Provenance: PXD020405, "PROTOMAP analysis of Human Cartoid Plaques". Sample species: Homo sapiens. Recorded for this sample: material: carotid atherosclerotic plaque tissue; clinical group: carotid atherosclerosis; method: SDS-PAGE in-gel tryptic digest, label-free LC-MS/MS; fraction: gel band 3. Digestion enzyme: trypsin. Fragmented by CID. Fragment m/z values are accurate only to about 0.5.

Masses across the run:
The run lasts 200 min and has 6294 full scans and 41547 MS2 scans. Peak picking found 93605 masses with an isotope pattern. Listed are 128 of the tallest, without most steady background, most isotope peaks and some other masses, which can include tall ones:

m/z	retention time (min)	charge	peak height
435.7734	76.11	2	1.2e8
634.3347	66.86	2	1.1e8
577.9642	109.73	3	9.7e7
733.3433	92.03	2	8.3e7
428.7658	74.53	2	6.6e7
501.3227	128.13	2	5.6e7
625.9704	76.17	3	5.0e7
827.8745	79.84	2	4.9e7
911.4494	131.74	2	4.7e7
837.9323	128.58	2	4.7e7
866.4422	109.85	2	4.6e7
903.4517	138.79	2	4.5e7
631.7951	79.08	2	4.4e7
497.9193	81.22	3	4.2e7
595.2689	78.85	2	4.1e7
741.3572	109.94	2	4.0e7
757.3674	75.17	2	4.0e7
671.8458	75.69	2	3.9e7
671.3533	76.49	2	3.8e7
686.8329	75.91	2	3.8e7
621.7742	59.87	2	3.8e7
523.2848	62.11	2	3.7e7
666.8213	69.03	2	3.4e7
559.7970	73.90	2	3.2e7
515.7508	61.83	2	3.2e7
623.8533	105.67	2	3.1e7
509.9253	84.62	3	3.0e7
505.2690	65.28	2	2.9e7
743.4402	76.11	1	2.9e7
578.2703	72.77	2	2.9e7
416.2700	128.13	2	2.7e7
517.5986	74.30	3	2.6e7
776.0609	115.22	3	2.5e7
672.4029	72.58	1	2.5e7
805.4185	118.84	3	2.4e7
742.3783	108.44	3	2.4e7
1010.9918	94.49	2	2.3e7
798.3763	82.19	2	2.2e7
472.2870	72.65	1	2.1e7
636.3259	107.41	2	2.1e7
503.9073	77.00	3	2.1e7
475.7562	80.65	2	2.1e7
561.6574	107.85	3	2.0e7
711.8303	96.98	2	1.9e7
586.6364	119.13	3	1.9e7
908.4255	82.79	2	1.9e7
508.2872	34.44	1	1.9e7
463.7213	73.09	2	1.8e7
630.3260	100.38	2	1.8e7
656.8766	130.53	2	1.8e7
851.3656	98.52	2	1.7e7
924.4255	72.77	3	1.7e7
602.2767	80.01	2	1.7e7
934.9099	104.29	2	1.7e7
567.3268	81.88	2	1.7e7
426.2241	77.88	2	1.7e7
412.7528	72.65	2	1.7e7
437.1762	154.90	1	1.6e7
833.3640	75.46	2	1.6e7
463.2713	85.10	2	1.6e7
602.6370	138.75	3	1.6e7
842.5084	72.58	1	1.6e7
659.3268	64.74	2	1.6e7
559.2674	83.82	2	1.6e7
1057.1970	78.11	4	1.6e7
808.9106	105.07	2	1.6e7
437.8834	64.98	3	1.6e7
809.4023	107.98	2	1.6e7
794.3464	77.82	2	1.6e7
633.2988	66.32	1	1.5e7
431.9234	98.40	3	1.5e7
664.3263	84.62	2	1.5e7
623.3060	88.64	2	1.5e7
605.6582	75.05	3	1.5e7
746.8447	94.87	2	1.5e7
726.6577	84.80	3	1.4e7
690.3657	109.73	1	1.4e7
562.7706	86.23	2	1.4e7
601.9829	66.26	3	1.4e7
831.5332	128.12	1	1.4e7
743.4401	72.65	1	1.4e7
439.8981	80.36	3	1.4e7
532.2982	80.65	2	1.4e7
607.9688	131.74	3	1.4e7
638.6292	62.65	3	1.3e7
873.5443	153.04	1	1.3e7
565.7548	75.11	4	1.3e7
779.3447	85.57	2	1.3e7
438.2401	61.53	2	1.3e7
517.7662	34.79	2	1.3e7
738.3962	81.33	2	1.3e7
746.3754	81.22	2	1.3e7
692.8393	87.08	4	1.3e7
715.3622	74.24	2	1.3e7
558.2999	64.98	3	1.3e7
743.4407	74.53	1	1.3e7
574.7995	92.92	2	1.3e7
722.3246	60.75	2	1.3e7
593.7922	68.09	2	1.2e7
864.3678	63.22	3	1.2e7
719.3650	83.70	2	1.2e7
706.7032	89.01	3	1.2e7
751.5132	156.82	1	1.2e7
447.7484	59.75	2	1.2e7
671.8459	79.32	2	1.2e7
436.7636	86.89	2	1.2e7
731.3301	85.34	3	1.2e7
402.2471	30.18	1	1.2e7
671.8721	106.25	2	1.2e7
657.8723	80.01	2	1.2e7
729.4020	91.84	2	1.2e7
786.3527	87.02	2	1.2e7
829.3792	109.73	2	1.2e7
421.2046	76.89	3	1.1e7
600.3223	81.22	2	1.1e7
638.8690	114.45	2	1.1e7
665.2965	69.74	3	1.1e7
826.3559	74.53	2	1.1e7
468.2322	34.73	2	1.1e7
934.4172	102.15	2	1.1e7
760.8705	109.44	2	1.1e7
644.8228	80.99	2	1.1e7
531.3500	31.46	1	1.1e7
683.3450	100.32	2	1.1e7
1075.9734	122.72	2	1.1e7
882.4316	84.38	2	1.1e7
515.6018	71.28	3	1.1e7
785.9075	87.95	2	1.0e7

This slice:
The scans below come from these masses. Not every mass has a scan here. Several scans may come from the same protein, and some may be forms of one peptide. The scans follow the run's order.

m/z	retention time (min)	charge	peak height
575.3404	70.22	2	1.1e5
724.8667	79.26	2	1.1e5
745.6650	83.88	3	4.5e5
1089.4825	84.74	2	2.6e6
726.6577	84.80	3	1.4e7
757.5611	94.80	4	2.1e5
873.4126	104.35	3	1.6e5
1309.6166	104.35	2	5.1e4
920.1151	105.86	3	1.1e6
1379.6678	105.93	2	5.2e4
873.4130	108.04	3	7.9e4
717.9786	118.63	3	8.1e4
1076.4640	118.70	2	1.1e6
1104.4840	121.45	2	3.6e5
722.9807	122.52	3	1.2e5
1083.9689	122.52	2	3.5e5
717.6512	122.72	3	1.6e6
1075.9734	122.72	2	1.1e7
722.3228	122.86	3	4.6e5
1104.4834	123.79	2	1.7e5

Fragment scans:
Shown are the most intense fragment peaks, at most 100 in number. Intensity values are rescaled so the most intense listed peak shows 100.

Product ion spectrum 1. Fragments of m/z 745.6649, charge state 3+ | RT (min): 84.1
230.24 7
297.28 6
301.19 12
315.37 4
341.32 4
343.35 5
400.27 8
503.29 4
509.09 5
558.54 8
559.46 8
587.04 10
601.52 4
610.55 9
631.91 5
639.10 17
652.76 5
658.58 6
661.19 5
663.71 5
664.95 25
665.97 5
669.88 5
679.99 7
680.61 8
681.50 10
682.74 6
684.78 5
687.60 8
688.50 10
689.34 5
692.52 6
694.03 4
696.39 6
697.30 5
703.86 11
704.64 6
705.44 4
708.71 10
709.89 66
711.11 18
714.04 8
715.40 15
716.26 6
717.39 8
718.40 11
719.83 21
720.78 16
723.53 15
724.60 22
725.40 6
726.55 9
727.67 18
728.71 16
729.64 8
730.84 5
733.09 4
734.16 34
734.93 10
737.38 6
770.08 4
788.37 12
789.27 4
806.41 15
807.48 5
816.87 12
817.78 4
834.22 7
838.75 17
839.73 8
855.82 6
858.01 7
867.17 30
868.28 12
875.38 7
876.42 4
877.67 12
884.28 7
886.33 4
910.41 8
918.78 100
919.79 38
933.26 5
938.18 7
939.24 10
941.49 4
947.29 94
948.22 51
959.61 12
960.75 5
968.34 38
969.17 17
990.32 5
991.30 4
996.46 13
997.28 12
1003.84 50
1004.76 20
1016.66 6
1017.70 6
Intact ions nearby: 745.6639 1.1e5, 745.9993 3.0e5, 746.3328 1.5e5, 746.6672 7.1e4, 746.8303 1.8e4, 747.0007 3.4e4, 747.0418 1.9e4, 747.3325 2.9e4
Labelled peaks: 806.41 is y6, 587.04 is y9^2 +RPL, 679.99 is y10^2 +W, 708.71 is y11^2 +G, 816.87 is y13^2 +ES, 867.17 is y14^2 +T, 947.29 is y15^2 +C[+57.0215], 996.46 is y16^2 +V, 664.95 is y16^3, 688.50 is y17^3 +A, 503.29 is b5, 610.55 is b11^2, 788.37 is y6-H2O, 715.40 is b13^2 or b7-H2O
Best hit: GDAVC[+57.0215]TESGWRPLPSC[+57.0215]EE[+57.0215]K
P(correct): 35%
Could also be: GDAVC[+57.0215]TESGWRPLPSC[+57.0215]E[+57.0215]EK 30%; anything else 35%
Positional isomers that this scan does not fully resolve.

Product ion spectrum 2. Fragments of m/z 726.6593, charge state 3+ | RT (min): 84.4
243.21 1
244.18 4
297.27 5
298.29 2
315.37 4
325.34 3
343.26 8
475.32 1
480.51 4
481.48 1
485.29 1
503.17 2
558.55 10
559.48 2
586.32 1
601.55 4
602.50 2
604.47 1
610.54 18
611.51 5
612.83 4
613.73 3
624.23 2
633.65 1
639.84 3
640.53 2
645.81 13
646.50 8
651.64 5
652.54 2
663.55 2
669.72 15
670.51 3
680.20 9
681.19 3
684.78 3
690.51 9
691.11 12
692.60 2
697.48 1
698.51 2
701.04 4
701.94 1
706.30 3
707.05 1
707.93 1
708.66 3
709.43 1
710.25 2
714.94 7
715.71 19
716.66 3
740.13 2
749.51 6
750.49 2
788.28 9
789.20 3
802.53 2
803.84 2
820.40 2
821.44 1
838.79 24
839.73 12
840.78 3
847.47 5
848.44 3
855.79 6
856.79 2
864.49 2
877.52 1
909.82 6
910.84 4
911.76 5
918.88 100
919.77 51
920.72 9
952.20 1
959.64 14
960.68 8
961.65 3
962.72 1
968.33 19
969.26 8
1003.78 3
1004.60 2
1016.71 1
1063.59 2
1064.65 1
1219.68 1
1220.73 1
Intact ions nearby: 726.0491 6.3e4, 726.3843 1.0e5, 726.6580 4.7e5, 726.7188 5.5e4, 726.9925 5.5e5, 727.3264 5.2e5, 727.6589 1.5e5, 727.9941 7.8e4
Labelled peaks: 749.51 is y6, 959.64 is y8 +PL, 480.51 is y8^2, 558.55 is y9^2 +R, 651.64 is y10^2 +W, 680.20 is y11^2 +G, 788.28 is y13^2 +ES, 838.79 is y14^2 +T, 918.88 is y15^2 +C[+57.0215], 968.33 is y16^2 +V, 645.81 is y16^3, 1003.78 is y17^2 +A, 669.72 is y17^3, 244.18 is b3 +GDA, 343.26 is b4 +V, 1063.59 is b10, 610.54 is b11^2 +R, 715.71 is b13^2 +PL, 325.34 is b4-H2O, 750.49 is y6 M+1, 960.68 is y8 M+1, 1064.65 is b10 M+1
Best hit: GDAVC[+57.0215]TESGWRPLPSC[+57.0215]EEK
P(correct): 99%

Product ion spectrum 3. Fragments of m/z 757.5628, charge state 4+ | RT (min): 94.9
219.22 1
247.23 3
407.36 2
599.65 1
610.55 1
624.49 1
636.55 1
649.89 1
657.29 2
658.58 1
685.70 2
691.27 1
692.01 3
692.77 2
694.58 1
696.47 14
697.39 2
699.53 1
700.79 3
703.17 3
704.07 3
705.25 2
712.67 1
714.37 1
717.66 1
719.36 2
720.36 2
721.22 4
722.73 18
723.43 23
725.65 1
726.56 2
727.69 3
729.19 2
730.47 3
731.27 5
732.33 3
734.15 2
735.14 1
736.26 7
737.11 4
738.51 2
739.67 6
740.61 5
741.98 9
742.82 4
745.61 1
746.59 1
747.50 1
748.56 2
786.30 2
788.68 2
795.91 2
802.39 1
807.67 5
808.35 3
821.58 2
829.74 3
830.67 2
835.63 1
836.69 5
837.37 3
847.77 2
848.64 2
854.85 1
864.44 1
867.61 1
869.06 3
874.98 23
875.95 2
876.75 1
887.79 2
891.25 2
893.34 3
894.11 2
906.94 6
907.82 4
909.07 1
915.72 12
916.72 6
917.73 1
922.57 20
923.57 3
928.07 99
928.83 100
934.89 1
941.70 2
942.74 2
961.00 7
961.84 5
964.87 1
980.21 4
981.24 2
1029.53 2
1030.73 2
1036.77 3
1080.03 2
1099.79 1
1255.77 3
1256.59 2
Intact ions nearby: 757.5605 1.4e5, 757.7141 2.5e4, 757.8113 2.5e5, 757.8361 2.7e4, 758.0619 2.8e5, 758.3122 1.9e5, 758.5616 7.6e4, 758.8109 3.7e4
Labelled peaks: none
Best hit: none found

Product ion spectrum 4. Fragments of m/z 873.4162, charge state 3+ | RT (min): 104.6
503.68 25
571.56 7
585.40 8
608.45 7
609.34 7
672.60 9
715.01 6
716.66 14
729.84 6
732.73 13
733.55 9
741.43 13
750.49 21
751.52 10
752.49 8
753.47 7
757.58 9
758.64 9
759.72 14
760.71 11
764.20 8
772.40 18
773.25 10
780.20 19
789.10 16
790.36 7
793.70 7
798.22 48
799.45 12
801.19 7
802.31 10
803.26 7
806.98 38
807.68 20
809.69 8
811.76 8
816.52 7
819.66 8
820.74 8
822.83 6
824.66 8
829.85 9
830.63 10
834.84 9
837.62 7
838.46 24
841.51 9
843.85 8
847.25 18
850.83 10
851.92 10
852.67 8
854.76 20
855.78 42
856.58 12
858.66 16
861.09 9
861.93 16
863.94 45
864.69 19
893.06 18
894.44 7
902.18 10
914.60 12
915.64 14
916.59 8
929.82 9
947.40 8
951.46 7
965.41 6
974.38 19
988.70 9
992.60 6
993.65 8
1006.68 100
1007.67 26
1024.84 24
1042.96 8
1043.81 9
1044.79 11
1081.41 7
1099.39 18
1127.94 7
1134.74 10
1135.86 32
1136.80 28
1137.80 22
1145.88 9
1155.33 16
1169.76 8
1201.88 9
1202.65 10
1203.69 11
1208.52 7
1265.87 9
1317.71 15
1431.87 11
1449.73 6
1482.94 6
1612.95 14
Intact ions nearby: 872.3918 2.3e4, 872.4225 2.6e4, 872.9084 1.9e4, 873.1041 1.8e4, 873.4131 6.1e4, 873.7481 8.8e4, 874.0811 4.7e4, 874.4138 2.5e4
Labelled peaks: 1006.68 is y9, 1169.76 is y10 +Y, 585.40 is y10^2, 757.58 is y13^2 +DQT, 801.19 is y14^2 +S, 902.18 is y15^2 +W[+15.9949], 974.38 is y17^2 +GS, 1024.84 is y18^2 +T, 816.52 is b8, 1449.73 is b13, 806.98 is b14^2 +Y, 855.78 is b15^2 +P, 1155.33 is b21^2, 798.22 is b14-H2O^2 or b8-H2O, 1007.67 is y9 M+1
Best hit: NTEILTGSW[+15.9949]SDQTYPEGTQAIYK
P(correct): 85%
Could also be: anything else 15%

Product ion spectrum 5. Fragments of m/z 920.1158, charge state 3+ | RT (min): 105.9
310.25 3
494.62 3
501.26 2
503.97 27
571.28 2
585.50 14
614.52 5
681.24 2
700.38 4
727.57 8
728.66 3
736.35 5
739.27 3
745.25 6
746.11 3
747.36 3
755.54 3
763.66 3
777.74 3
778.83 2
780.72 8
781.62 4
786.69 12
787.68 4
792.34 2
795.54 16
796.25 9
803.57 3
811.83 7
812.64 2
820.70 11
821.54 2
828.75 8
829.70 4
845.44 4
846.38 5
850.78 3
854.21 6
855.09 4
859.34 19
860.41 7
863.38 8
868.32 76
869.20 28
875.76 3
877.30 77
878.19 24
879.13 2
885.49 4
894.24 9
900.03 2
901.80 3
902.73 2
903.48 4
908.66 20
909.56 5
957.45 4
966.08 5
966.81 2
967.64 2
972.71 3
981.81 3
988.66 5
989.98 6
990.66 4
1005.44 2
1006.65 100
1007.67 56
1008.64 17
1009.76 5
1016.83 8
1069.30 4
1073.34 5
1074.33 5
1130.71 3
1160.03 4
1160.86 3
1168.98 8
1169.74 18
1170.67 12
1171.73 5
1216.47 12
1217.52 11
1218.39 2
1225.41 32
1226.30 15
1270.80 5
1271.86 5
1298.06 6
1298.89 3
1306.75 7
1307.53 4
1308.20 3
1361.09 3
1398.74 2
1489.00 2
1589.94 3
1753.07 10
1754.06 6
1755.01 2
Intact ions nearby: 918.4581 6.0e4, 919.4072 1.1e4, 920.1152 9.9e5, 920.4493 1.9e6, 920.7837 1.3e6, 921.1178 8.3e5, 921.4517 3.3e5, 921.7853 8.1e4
Against scan 4, this peptide measures about 140.10 Da heavier. Recurring here: scan 4's y9, y10 and y10^2. Shifted by that mass, divided by the ion's charge: that scan's b13 to 1589.94 (b14 here), b14^2 to 877.30 (b15^2 here), b21^2 to 1225.41 (b22^2 here).
Labelled peaks: 310.25 is y2 +YK, 494.62 is y4 +AI, 780.72 is y7 +GTQ, 1006.65 is y9 +PE, 503.97 is y9^2, 1169.74 is y10 +Y, 585.50 is y10^2, 1270.80 is y11 +T, 1398.74 is y12 +Q, 894.24 is y15^2 +WSD, 966.08 is y17^2 +GS, 1016.83 is y18^2 +T, 1073.34 is y19^2 +L, 501.26 is b4, 614.52 is b5 +I, 727.57 is b6 +L, 828.75 is b7 +T, 972.71 is b9 +GS, 681.24 is b12^2 +WSD, 1489.00 is b13 +Q, 745.25 is b13^2, 1589.94 is b14 +T, 795.54 is b14^2, 1753.07 is b15 +Y, 877.30 is b15^2, 1069.30 is b19^2, 1168.98 is b21^2 +QA, 1225.41 is b22^2 +I, 1306.75 is b23^2 +Y, 988.66 is y9-H2O, 786.69 is b14-H2O^2, 868.32 is b15-H2O^2, 1216.47 is b22-H2O^2, 728.66 is b6 M+1, 781.62 is y7 M+1, 829.70 is b7 M+1, 1007.67 is y9 M+1, 1170.67 is y10 M+1, 1754.06 is b15 M+1
Best hit: RNTEILTGSWSDQTYPEGTQAIYK
P(correct): 99%

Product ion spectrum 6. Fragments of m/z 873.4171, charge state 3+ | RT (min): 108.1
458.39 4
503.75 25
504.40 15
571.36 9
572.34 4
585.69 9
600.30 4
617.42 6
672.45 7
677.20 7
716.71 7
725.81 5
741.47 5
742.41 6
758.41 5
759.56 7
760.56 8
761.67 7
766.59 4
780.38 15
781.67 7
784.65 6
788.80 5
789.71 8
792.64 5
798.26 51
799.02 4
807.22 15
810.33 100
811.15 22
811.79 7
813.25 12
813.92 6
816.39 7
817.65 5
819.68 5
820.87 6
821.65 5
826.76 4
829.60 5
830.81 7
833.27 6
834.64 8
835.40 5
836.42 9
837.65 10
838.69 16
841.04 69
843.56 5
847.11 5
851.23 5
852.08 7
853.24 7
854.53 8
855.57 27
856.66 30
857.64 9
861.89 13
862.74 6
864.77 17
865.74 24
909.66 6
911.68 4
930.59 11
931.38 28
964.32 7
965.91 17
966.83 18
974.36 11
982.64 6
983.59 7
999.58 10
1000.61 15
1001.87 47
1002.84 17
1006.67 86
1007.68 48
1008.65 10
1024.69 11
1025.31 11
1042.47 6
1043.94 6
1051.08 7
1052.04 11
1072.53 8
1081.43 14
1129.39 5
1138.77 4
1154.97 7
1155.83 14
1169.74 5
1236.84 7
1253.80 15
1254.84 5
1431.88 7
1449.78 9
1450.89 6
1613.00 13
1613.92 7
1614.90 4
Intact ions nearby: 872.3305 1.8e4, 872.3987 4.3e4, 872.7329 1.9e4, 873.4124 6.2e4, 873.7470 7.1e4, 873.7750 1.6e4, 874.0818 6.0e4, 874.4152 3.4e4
Labelled peaks: 780.38 is y7, 909.66 is y8 +E, 1006.67 is y9 +P, 503.75 is y9^2, 1169.74 is y10 +Y, 974.36 is y17^2, 1024.69 is y18^2 +T, 1081.43 is y19^2 +L, 458.39 is b4, 571.36 is b5 +L, 672.45 is b6 +T, 816.39 is b8 +GS, 1449.78 is b13, 807.22 is b14^2 +Y, 855.57 is b15^2 +P, 1000.61 is b9-H2O, 798.26 is b14-H2O^2 or b8-H2O, 572.34 is b5 M+1, 1007.68 is y9 M+1, 1450.89 is b13 M+1
Best hit: NTEILTGSW[+15.9949]SDQTYPEGTQAIYK
P(correct): 35%
Could also be: anything else 65%

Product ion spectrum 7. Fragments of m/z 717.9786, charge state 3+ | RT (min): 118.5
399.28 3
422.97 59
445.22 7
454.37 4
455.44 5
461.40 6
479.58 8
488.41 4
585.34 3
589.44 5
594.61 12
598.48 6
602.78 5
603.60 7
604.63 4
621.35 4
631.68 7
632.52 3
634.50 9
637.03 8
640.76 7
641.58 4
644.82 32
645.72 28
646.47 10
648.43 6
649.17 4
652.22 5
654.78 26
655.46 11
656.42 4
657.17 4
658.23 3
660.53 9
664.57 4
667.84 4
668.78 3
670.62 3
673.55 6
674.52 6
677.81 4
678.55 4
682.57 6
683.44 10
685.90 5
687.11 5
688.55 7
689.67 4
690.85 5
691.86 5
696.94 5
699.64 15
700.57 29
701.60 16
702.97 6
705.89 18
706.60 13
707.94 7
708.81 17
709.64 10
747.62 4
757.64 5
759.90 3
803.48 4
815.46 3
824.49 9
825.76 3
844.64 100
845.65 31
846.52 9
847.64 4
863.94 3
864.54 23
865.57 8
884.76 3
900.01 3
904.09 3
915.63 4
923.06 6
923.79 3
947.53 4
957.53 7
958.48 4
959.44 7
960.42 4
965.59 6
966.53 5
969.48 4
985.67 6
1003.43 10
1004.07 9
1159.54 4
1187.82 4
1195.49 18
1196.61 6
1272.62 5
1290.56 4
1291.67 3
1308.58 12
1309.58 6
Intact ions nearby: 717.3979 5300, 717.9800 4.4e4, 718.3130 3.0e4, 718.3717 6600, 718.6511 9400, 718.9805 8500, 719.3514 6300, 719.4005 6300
Labelled peaks: 634.50 is y5, 747.62 is y6 +I, 844.64 is y7 +P, 422.97 is y7^2, 1187.82 is y10 +N[+0.9840]DI, 594.61 is y10^2, 644.82 is y11^2 +T, 621.35 is b5, 864.54 is b7 +GW, 1195.49 is b10 +TN[+0.9840]D, 1308.58 is b11 +I, 654.78 is b11^2, 845.65 is y7 M+1, 865.57 is b7 M+1, 1196.61 is b10 M+1, 1309.58 is b11 M+1
Best hit: EC[+57.0215]DTDGWTN[+0.9840]DIPIC[+57.0215]EVVK
P(correct): 85%
Could also be: anything else 15%

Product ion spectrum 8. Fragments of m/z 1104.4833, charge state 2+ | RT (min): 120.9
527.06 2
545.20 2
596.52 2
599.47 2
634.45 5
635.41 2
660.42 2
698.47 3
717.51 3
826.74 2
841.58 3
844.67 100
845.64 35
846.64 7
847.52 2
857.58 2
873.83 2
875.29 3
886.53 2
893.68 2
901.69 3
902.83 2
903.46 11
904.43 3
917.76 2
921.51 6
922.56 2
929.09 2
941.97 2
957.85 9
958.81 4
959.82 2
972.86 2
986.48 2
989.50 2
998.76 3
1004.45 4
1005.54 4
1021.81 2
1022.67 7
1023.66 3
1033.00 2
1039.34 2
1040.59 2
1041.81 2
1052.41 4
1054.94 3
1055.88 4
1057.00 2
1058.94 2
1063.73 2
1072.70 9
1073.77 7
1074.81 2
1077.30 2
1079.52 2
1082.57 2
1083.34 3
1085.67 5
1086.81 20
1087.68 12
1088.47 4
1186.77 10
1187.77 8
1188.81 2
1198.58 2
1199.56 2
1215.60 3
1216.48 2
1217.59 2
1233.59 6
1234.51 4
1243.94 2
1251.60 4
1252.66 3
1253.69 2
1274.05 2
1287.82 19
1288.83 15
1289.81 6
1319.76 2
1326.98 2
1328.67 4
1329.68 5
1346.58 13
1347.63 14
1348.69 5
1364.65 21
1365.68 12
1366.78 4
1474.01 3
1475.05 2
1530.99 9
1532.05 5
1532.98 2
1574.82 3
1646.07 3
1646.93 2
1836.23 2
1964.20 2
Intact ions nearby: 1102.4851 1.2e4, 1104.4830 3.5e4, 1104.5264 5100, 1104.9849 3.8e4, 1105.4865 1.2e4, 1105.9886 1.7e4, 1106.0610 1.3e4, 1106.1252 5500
Relative to scan 7, this peptide measures about 56.04 Da heavier. The peaks in common include scan 7's y5 and y7. Moved by the same mass: that scan's b10 to 1251.60, b11 to 1364.65.
Labelled peaks: 634.45 is y5, 844.67 is y7 +PI, 957.85 is y8 +I, 1072.70 is y9 +D, 1186.77 is y10 +N, 1287.82 is y11 +T, 1474.01 is y12 +W, 1530.99 is y13 +G, 1646.07 is y14 +D, 921.51 is b7, 1022.67 is b8 +T, 1251.60 is b10 +ND, 1364.65 is b11 +I, 1574.82 is b13 +PI, 660.42 is b5-H2O, 717.51 is b6-H2O, 903.46 is b7-H2O, 1004.45 is b8-H2O, 1233.59 is b10-H2O, 1346.58 is b11-H2O, 1347.63 is b11-NH3, 635.41 is y5 M+1, 845.64 is y7 M+1, 922.56 is b7 M+1, 958.81 is y8 M+1, 1023.66 is b8 M+1, 1073.77 is y9 M+1, 1187.77 is y10 M+1, 1252.66 is b10 M+1, 1288.83 is y11 M+1, 1348.69 is b11-NH3 M+1, 1365.68 is b11 M+1, 1475.05 is y12 M+1, 1532.05 is y13 M+1, 1646.93 is y14 M+1
Best hit: EC[+57.0215]D[+57.0215]TDGWTNDIPIC[+57.0215]EVVK
P(correct): 50%
Could also be: E[+57.0215]C[+57.0215]DTDGWTNDIPIC[+57.0215]EVVK 20%; anything else 30%
Positional isomers that this scan does not fully resolve.

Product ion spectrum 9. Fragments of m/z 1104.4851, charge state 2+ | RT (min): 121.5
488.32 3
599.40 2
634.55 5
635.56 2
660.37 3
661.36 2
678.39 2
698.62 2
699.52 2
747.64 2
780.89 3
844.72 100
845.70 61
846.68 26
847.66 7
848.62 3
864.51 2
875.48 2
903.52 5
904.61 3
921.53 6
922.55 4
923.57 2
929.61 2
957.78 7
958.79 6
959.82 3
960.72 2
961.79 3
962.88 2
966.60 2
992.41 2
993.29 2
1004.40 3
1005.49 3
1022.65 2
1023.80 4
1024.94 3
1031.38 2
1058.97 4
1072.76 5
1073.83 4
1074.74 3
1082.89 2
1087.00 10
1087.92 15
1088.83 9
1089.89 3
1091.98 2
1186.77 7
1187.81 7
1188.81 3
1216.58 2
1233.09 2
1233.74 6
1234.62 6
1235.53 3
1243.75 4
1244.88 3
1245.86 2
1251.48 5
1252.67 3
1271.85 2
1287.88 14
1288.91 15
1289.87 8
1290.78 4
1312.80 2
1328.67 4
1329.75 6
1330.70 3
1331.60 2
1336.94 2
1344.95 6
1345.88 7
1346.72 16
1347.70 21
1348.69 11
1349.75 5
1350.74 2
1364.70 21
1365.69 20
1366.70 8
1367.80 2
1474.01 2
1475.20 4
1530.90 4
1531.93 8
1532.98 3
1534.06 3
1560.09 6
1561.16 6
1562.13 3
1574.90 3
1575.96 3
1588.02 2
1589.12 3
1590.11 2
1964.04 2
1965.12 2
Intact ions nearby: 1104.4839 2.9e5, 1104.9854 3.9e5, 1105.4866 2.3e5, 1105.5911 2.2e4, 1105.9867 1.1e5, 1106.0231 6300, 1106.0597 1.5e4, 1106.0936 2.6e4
Labelled peaks: 634.55 is y5, 747.64 is y6 +I, 844.72 is y7 +P, 957.78 is y8 +I, 1072.76 is y9 +D, 1186.77 is y10 +N, 1287.88 is y11 +T, 1474.01 is y12 +W, 1530.90 is y13 +G, 678.39 is b5, 921.53 is b7 +GW, 1251.48 is b10 +TND, 1364.70 is b11 +I, 1574.90 is b13 +PI, 488.32 is b4-H2O, 660.37 is b5-H2O, 903.52 is b7-H2O, 1234.62 is b10-NH3, 1346.72 is b11-H2O, 1347.70 is b11-NH3, 635.56 is y5 M+1, 845.70 is y7 M+1, 904.61 is b7-H2O M+1, 922.55 is b7 M+1, 1073.83 is y9 M+1, 1235.53 is b10-NH3 M+1, 1252.67 is b10 M+1, 1348.69 is b11-NH3 M+1, 1365.69 is b11 M+1, 1575.96 is b13 M+1
Best hit: EC[+57.0215]DTD[+57.0215]GWTNDIPIC[+57.0215]EVVK
P(correct): 50%
Could also be: EC[+57.0215]D[+57.0215]TDGWTNDIPIC[+57.0215]EVVK 20%; E[+57.0215]C[+57.0215]DTDGWTNDIPIC[+57.0215]EVVK 5%; anything else 25%
Positional isomers that this scan does not fully resolve.

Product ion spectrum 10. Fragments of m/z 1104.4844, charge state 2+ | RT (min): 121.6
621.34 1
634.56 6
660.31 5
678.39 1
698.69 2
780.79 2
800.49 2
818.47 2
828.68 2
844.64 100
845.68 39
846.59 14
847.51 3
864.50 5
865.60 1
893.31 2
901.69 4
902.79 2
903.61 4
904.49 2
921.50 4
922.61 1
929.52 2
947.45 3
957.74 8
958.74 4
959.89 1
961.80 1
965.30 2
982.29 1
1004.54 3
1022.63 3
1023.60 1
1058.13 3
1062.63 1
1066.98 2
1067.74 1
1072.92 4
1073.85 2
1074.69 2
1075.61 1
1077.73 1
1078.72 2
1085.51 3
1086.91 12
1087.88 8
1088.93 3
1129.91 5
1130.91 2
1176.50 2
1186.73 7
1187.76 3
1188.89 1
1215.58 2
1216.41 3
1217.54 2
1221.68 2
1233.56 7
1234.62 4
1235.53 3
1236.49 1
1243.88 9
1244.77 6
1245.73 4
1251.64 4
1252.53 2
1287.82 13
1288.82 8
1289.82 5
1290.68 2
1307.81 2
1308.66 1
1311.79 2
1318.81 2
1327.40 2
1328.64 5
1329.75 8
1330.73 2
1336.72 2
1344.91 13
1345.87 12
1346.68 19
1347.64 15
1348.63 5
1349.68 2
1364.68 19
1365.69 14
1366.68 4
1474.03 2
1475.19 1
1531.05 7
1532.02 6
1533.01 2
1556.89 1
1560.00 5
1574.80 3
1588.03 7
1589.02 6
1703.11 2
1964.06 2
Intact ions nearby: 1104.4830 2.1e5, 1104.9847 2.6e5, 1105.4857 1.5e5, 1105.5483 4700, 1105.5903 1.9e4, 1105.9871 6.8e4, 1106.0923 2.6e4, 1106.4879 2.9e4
Compared with scan 7, the neutral mass is about 56.04 Da heavier. Shared peaks include that scan's b7, y5 and y7. Moved by the same mass: scan 7's b10 to 1251.64, b11 to 1364.68, y10 to 1243.88.
Labelled peaks: 634.56 is y5, 844.64 is y7 +PI, 957.74 is y8 +I, 1129.91 is y9 +D[+57.0215], 1243.88 is y10 +N, 1344.91 is y11 +T, 1531.05 is y12 +W, 1588.03 is y13 +G, 864.50 is b7, 1251.64 is b10 +TND[+57.0215], 1364.68 is b11 +I, 1574.80 is b13 +PI, 660.31 is b6-H2O, 947.45 is b8-H2O, 1233.56 is b10-H2O, 1346.68 is b11-H2O, 845.68 is y7 M+1, 865.60 is b7 M+1, 958.74 is y8 M+1, 1130.91 is y9 M+1, 1244.77 is y10 M+1, 1252.53 is b10 M+1, 1345.87 is y11 M+1, 1365.69 is b11 M+1, 1532.02 is y12 M+1, 1589.02 is y13 M+1
Best hit: EC[+57.0215]DTDGWTND[+57.0215]IPIC[+57.0215]EVVK
P(correct): 60%
Could also be: EC[+57.0215]DTD[+57.0215]GWTNDIPIC[+57.0215]EVVK 5%; anything else 35%
Positional isomers that this scan does not fully resolve.

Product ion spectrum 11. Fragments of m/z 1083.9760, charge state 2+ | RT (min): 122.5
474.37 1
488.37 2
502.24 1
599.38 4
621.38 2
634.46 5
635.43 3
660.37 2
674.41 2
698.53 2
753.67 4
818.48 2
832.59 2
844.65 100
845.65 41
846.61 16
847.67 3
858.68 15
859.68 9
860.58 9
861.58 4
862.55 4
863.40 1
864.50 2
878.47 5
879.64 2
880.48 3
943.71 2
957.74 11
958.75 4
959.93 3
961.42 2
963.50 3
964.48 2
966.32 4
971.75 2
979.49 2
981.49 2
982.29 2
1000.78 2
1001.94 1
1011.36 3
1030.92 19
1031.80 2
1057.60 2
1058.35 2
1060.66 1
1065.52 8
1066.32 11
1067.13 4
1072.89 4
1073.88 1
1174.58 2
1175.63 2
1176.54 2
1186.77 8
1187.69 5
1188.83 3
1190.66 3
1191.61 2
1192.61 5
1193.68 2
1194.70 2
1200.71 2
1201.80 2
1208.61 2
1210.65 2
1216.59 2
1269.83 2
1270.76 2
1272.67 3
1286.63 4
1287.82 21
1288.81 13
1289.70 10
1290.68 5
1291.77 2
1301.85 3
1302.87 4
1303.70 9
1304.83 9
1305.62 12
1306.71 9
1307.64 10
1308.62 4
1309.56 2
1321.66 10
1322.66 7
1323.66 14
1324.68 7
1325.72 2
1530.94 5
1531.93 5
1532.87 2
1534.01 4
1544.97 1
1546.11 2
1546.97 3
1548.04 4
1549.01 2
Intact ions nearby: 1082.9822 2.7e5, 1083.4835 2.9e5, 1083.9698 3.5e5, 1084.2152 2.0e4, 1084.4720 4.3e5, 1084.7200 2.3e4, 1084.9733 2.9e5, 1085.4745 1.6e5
Labelled peaks: 634.46 is y5, 844.65 is y7 +PI, 957.74 is y8 +I, 1186.77 is y10 +ND, 1287.82 is y11 +T, 1546.97 is y13 +GW[+15.9949], 880.48 is b7, 981.49 is b8 +T, 1210.65 is b10 +ND, 1323.66 is b11 +I, 660.37 is b6-H2O, 862.55 is b7-H2O, 963.50 is b8-H2O, 1192.61 is b10-H2O, 1305.62 is b11-H2O, 635.43 is y5 M+1, 845.65 is y7 M+1, 863.40 is b7-H2O M+1, 958.75 is y8 M+1, 964.48 is b8-H2O M+1, 1187.69 is y10 M+1, 1193.68 is b10-H2O M+1, 1288.81 is y11 M+1, 1306.71 is b11-H2O M+1, 1324.68 is b11 M+1
Best hit: EC[+57.0215]DTDGW[+15.9949]TNDIPIC[+57.0215]EVVK
P(correct): 40%
Could also be: anything else 60%

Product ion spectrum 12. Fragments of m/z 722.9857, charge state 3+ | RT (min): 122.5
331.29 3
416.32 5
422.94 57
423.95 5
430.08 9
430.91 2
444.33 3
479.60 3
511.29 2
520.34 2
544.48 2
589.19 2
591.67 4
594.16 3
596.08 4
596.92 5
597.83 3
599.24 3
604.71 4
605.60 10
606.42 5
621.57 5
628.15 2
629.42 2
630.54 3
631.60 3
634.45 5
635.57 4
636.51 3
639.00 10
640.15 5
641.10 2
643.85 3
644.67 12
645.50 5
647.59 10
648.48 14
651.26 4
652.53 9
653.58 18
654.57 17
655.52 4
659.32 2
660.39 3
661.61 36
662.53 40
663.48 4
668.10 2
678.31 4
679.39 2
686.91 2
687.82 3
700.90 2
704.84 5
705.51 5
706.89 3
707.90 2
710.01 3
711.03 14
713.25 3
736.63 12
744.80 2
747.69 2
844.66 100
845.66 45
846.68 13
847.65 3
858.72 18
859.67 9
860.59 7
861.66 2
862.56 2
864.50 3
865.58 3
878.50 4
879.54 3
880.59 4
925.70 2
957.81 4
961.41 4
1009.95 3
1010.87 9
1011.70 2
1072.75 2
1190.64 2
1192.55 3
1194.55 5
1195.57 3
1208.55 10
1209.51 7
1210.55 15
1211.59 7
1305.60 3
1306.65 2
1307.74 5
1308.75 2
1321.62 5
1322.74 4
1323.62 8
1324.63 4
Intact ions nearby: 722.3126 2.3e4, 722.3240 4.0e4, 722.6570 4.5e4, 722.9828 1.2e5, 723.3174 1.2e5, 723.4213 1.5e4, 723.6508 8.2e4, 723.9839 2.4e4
Compared with scan 7, this peptide measures about 15.02 Da heavier. Recurring here: scan 7's y5, y7, y7^2 and y11^2. Moved by the same mass, divided by the ion's charge: that scan's b10 to 1210.55, b11 to 1323.62, b11^2 to 662.53.
Labelled peaks: 634.45 is y5, 844.66 is y7 +PI, 422.94 is y7^2, 1072.75 is y9 +DI, 644.67 is y11^2 +TN, 678.31 is b6, 1210.55 is b10, 605.60 is b10^2, 1323.62 is b11 +I, 662.53 is b11^2, 711.03 is b12^2 +P, 736.63 is y12-H2O^2, 653.58 is b11-H2O^2, 1010.87 is b17^2 or y17-H2O^2, 679.39 is b6 M+1, 845.66 is y7 M+1, 1211.59 is b10 M+1, 1324.63 is b11 M+1
Best hit: EC[+57.0215]DTDGW[+15.9949]TNDIPIC[+57.0215]EVVK
P(correct): 70%
Could also be: anything else 30%

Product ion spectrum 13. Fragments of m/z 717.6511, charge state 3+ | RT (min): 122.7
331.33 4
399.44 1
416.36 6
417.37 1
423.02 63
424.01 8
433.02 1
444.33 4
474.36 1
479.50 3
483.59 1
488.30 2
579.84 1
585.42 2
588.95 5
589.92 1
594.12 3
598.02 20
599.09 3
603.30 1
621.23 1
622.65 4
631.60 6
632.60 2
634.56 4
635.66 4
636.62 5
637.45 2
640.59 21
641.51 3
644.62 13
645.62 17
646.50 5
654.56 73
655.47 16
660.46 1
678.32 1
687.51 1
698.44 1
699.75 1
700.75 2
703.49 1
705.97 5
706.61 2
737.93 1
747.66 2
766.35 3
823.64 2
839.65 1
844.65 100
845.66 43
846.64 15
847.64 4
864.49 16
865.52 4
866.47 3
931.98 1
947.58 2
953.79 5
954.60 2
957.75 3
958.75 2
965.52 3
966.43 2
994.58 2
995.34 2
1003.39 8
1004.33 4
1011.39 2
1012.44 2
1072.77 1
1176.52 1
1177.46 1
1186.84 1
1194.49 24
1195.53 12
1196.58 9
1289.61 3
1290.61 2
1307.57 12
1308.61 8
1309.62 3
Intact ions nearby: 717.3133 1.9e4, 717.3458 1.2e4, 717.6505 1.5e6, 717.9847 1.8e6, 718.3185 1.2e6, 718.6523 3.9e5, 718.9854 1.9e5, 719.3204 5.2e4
Against scan 7, the neutral mass is about 0.98 Da lighter. Shared peaks include scan 7's b7, b11^2, y5, y7, y7^2, y10^2 and y11^2.
Labelled peaks: 634.56 is y5, 844.65 is y7 +PI, 423.02 is y7^2, 957.75 is y8 +I, 479.50 is y8^2, 594.12 is y10^2 +ND, 644.62 is y11^2 +T, 823.64 is y14^2 +DGW, 864.49 is b7, 965.52 is b8 +T, 1194.49 is b10 +ND, 598.02 is b10^2, 1307.57 is b11 +I, 654.56 is b11^2, 953.79 is b16^2, 588.95 is b10-H2O^2, 1289.61 is b11-H2O, 645.62 is b11-H2O^2, 845.66 is y7 M+1, 865.52 is b7 M+1, 958.75 is y8 M+1, 966.43 is b8 M+1, 1195.53 is b10 M+1, 1308.61 is b11 M+1
Best hit: EC[+57.0215]DTDGWTNDIPIC[+57.0215]EVVK
P(correct): 99%

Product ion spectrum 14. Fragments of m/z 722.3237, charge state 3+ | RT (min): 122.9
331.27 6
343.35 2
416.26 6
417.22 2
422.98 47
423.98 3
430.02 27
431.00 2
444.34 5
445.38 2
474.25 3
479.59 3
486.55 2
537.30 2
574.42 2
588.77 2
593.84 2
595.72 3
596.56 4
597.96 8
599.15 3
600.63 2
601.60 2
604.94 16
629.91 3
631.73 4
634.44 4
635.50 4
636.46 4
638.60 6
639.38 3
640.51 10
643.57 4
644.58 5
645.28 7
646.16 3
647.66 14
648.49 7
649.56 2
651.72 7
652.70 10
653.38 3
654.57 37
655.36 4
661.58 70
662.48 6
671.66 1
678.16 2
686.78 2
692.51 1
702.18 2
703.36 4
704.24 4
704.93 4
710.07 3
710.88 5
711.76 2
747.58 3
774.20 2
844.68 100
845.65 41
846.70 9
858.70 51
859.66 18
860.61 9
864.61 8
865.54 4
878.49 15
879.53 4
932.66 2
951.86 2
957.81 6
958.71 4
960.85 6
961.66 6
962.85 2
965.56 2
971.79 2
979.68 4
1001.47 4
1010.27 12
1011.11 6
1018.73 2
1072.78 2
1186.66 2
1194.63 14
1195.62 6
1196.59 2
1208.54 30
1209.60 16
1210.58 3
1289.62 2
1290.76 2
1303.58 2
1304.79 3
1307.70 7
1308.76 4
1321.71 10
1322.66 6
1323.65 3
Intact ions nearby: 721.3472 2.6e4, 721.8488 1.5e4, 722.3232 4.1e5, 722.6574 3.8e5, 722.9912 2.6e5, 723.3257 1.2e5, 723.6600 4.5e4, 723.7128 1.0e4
Labelled peaks: none
Best hit: no peptide assigned

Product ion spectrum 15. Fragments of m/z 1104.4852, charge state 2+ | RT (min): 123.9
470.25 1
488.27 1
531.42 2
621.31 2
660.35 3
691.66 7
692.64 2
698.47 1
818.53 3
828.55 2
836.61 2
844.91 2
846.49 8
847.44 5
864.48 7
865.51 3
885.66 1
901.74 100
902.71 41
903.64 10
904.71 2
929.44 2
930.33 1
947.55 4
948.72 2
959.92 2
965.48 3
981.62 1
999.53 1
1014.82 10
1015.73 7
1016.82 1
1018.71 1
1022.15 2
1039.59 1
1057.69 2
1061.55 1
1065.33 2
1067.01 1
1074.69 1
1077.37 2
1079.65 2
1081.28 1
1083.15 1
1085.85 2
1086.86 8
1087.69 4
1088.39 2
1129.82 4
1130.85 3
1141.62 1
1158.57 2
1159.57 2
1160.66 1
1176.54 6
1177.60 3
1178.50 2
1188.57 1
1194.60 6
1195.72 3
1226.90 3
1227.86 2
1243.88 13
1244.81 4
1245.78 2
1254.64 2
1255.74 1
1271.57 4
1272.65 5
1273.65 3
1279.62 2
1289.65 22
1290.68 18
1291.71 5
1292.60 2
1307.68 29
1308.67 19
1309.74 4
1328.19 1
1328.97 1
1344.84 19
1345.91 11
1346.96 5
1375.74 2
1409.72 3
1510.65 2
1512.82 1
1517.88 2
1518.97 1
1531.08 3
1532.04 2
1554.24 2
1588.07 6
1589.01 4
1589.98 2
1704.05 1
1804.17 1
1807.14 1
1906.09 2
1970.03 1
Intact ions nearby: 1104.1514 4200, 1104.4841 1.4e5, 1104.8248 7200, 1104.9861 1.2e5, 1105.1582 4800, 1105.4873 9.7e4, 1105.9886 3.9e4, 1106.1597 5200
Labelled peaks: none
Best hit: unknown

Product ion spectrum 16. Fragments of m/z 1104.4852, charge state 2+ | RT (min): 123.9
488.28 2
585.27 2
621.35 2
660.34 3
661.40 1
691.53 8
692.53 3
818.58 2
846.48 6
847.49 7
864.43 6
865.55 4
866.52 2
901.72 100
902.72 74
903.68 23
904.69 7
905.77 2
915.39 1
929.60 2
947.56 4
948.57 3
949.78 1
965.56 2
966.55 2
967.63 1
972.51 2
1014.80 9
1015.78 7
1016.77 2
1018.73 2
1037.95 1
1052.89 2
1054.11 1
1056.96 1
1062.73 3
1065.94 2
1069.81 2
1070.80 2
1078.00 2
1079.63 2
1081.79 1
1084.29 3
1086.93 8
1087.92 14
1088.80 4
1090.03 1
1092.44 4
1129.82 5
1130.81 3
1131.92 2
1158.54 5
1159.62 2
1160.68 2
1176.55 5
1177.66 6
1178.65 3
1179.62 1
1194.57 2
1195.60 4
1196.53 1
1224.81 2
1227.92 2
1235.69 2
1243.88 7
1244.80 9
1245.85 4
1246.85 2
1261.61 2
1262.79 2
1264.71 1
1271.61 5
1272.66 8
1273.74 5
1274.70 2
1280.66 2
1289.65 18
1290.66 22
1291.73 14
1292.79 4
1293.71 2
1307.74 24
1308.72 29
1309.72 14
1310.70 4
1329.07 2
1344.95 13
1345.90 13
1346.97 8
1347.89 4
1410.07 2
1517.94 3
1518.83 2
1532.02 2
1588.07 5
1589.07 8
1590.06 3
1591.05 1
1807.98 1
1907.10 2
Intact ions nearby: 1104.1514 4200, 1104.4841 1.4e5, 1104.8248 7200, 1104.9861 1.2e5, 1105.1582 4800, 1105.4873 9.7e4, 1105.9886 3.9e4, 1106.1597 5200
Labelled peaks: 691.53 is y5, 901.72 is y7 +PI, 1014.80 is y8 +I, 1129.82 is y9 +D, 1243.88 is y10 +N, 1344.95 is y11 +T, 1588.07 is y13 +GW, 621.35 is b5, 864.43 is b7 +GW, 1079.63 is b9 +TN, 1194.57 is b10 +D, 1307.74 is b11 +I, 1517.94 is b13 +PI, 488.28 is b4-H2O, 660.34 is b6-H2O, 846.48 is b7-H2O, 847.49 is b7-NH3, 947.56 is b8-H2O, 1176.55 is b10-H2O, 1177.66 is b10-NH3, 1289.65 is b11-H2O, 1290.66 is b11-NH3, 661.40 is b6-H2O M+1, 692.53 is y5 M+1, 865.55 is b7 M+1, 902.72 is y7 M+1, 948.57 is b8-H2O M+1, 1015.78 is y8 M+1, 1130.81 is y9 M+1, 1178.65 is b10-NH3 M+1, 1291.73 is b11-NH3 M+1, 1345.90 is y11 M+1, 1518.83 is b13 M+1
Best hit: EC[+57.0215]DTDGWTNDIPIC[+57.0215]E[+57.0215]VVK
P(correct): 35%
Could also be: anything else 65%

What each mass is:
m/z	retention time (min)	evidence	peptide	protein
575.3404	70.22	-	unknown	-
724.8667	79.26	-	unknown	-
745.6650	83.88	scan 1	GDAVC[+57.0215]TESGWRPLPSC[+57.0215]EE[+57.0215]K (only a guess)	CFH, if the peptide is right
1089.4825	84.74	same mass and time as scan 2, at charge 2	GDAVC[+57.0215]TESGWRPLPSC[+57.0215]EEK	CFH
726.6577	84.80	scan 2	GDAVC[+57.0215]TESGWRPLPSC[+57.0215]EEK	CFH
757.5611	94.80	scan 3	unknown	-
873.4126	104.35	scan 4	NTEILTGSW[+15.9949]SDQTYPEGTQAIYK	CFH
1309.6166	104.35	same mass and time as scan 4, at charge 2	NTEILTGSW[+15.9949]SDQTYPEGTQAIYK	CFH
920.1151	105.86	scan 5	RNTEILTGSWSDQTYPEGTQAIYK	CFH
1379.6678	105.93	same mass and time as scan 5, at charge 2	RNTEILTGSWSDQTYPEGTQAIYK	CFH
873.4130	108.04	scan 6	NTEILTGSW[+15.9949]SDQTYPEGTQAIYK (only a guess)	CFH, if the peptide is right
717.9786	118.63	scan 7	EC[+57.0215]DTDGWTN[+0.9840]DIPIC[+57.0215]EVVK	CFH
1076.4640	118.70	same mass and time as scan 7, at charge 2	EC[+57.0215]DTDGWTN[+0.9840]DIPIC[+57.0215]EVVK	CFH
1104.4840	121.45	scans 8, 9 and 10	EC[+57.0215]DTDGWTND[+57.0215]IPIC[+57.0215]EVVK (uncertain)	CFH, if the peptide is right
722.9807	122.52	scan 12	EC[+57.0215]DTDGW[+15.9949]TNDIPIC[+57.0215]EVVK (uncertain)	CFH, if the peptide is right
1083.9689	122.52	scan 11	EC[+57.0215]DTDGW[+15.9949]TNDIPIC[+57.0215]EVVK (only a guess)	CFH, if the peptide is right
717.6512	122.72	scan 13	EC[+57.0215]DTDGWTNDIPIC[+57.0215]EVVK	CFH
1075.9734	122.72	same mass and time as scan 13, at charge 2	EC[+57.0215]DTDGWTNDIPIC[+57.0215]EVVK	CFH
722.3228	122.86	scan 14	unknown	-
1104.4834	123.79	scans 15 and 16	EC[+57.0215]DTDGWTNDIPIC[+57.0215]E[+57.0215]VVK (only a guess)	CFH, if the peptide is right

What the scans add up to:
- Scans 2, 4, 5, 7 and 13: 4 peptides of Complement factor H (CFH, P08603). These scans cover residues 28-51, 128-145 and 247-265 of its 1231 residues. Scans 1, 6, 8, 9, 10, 11, 12 and 16 may belong here too.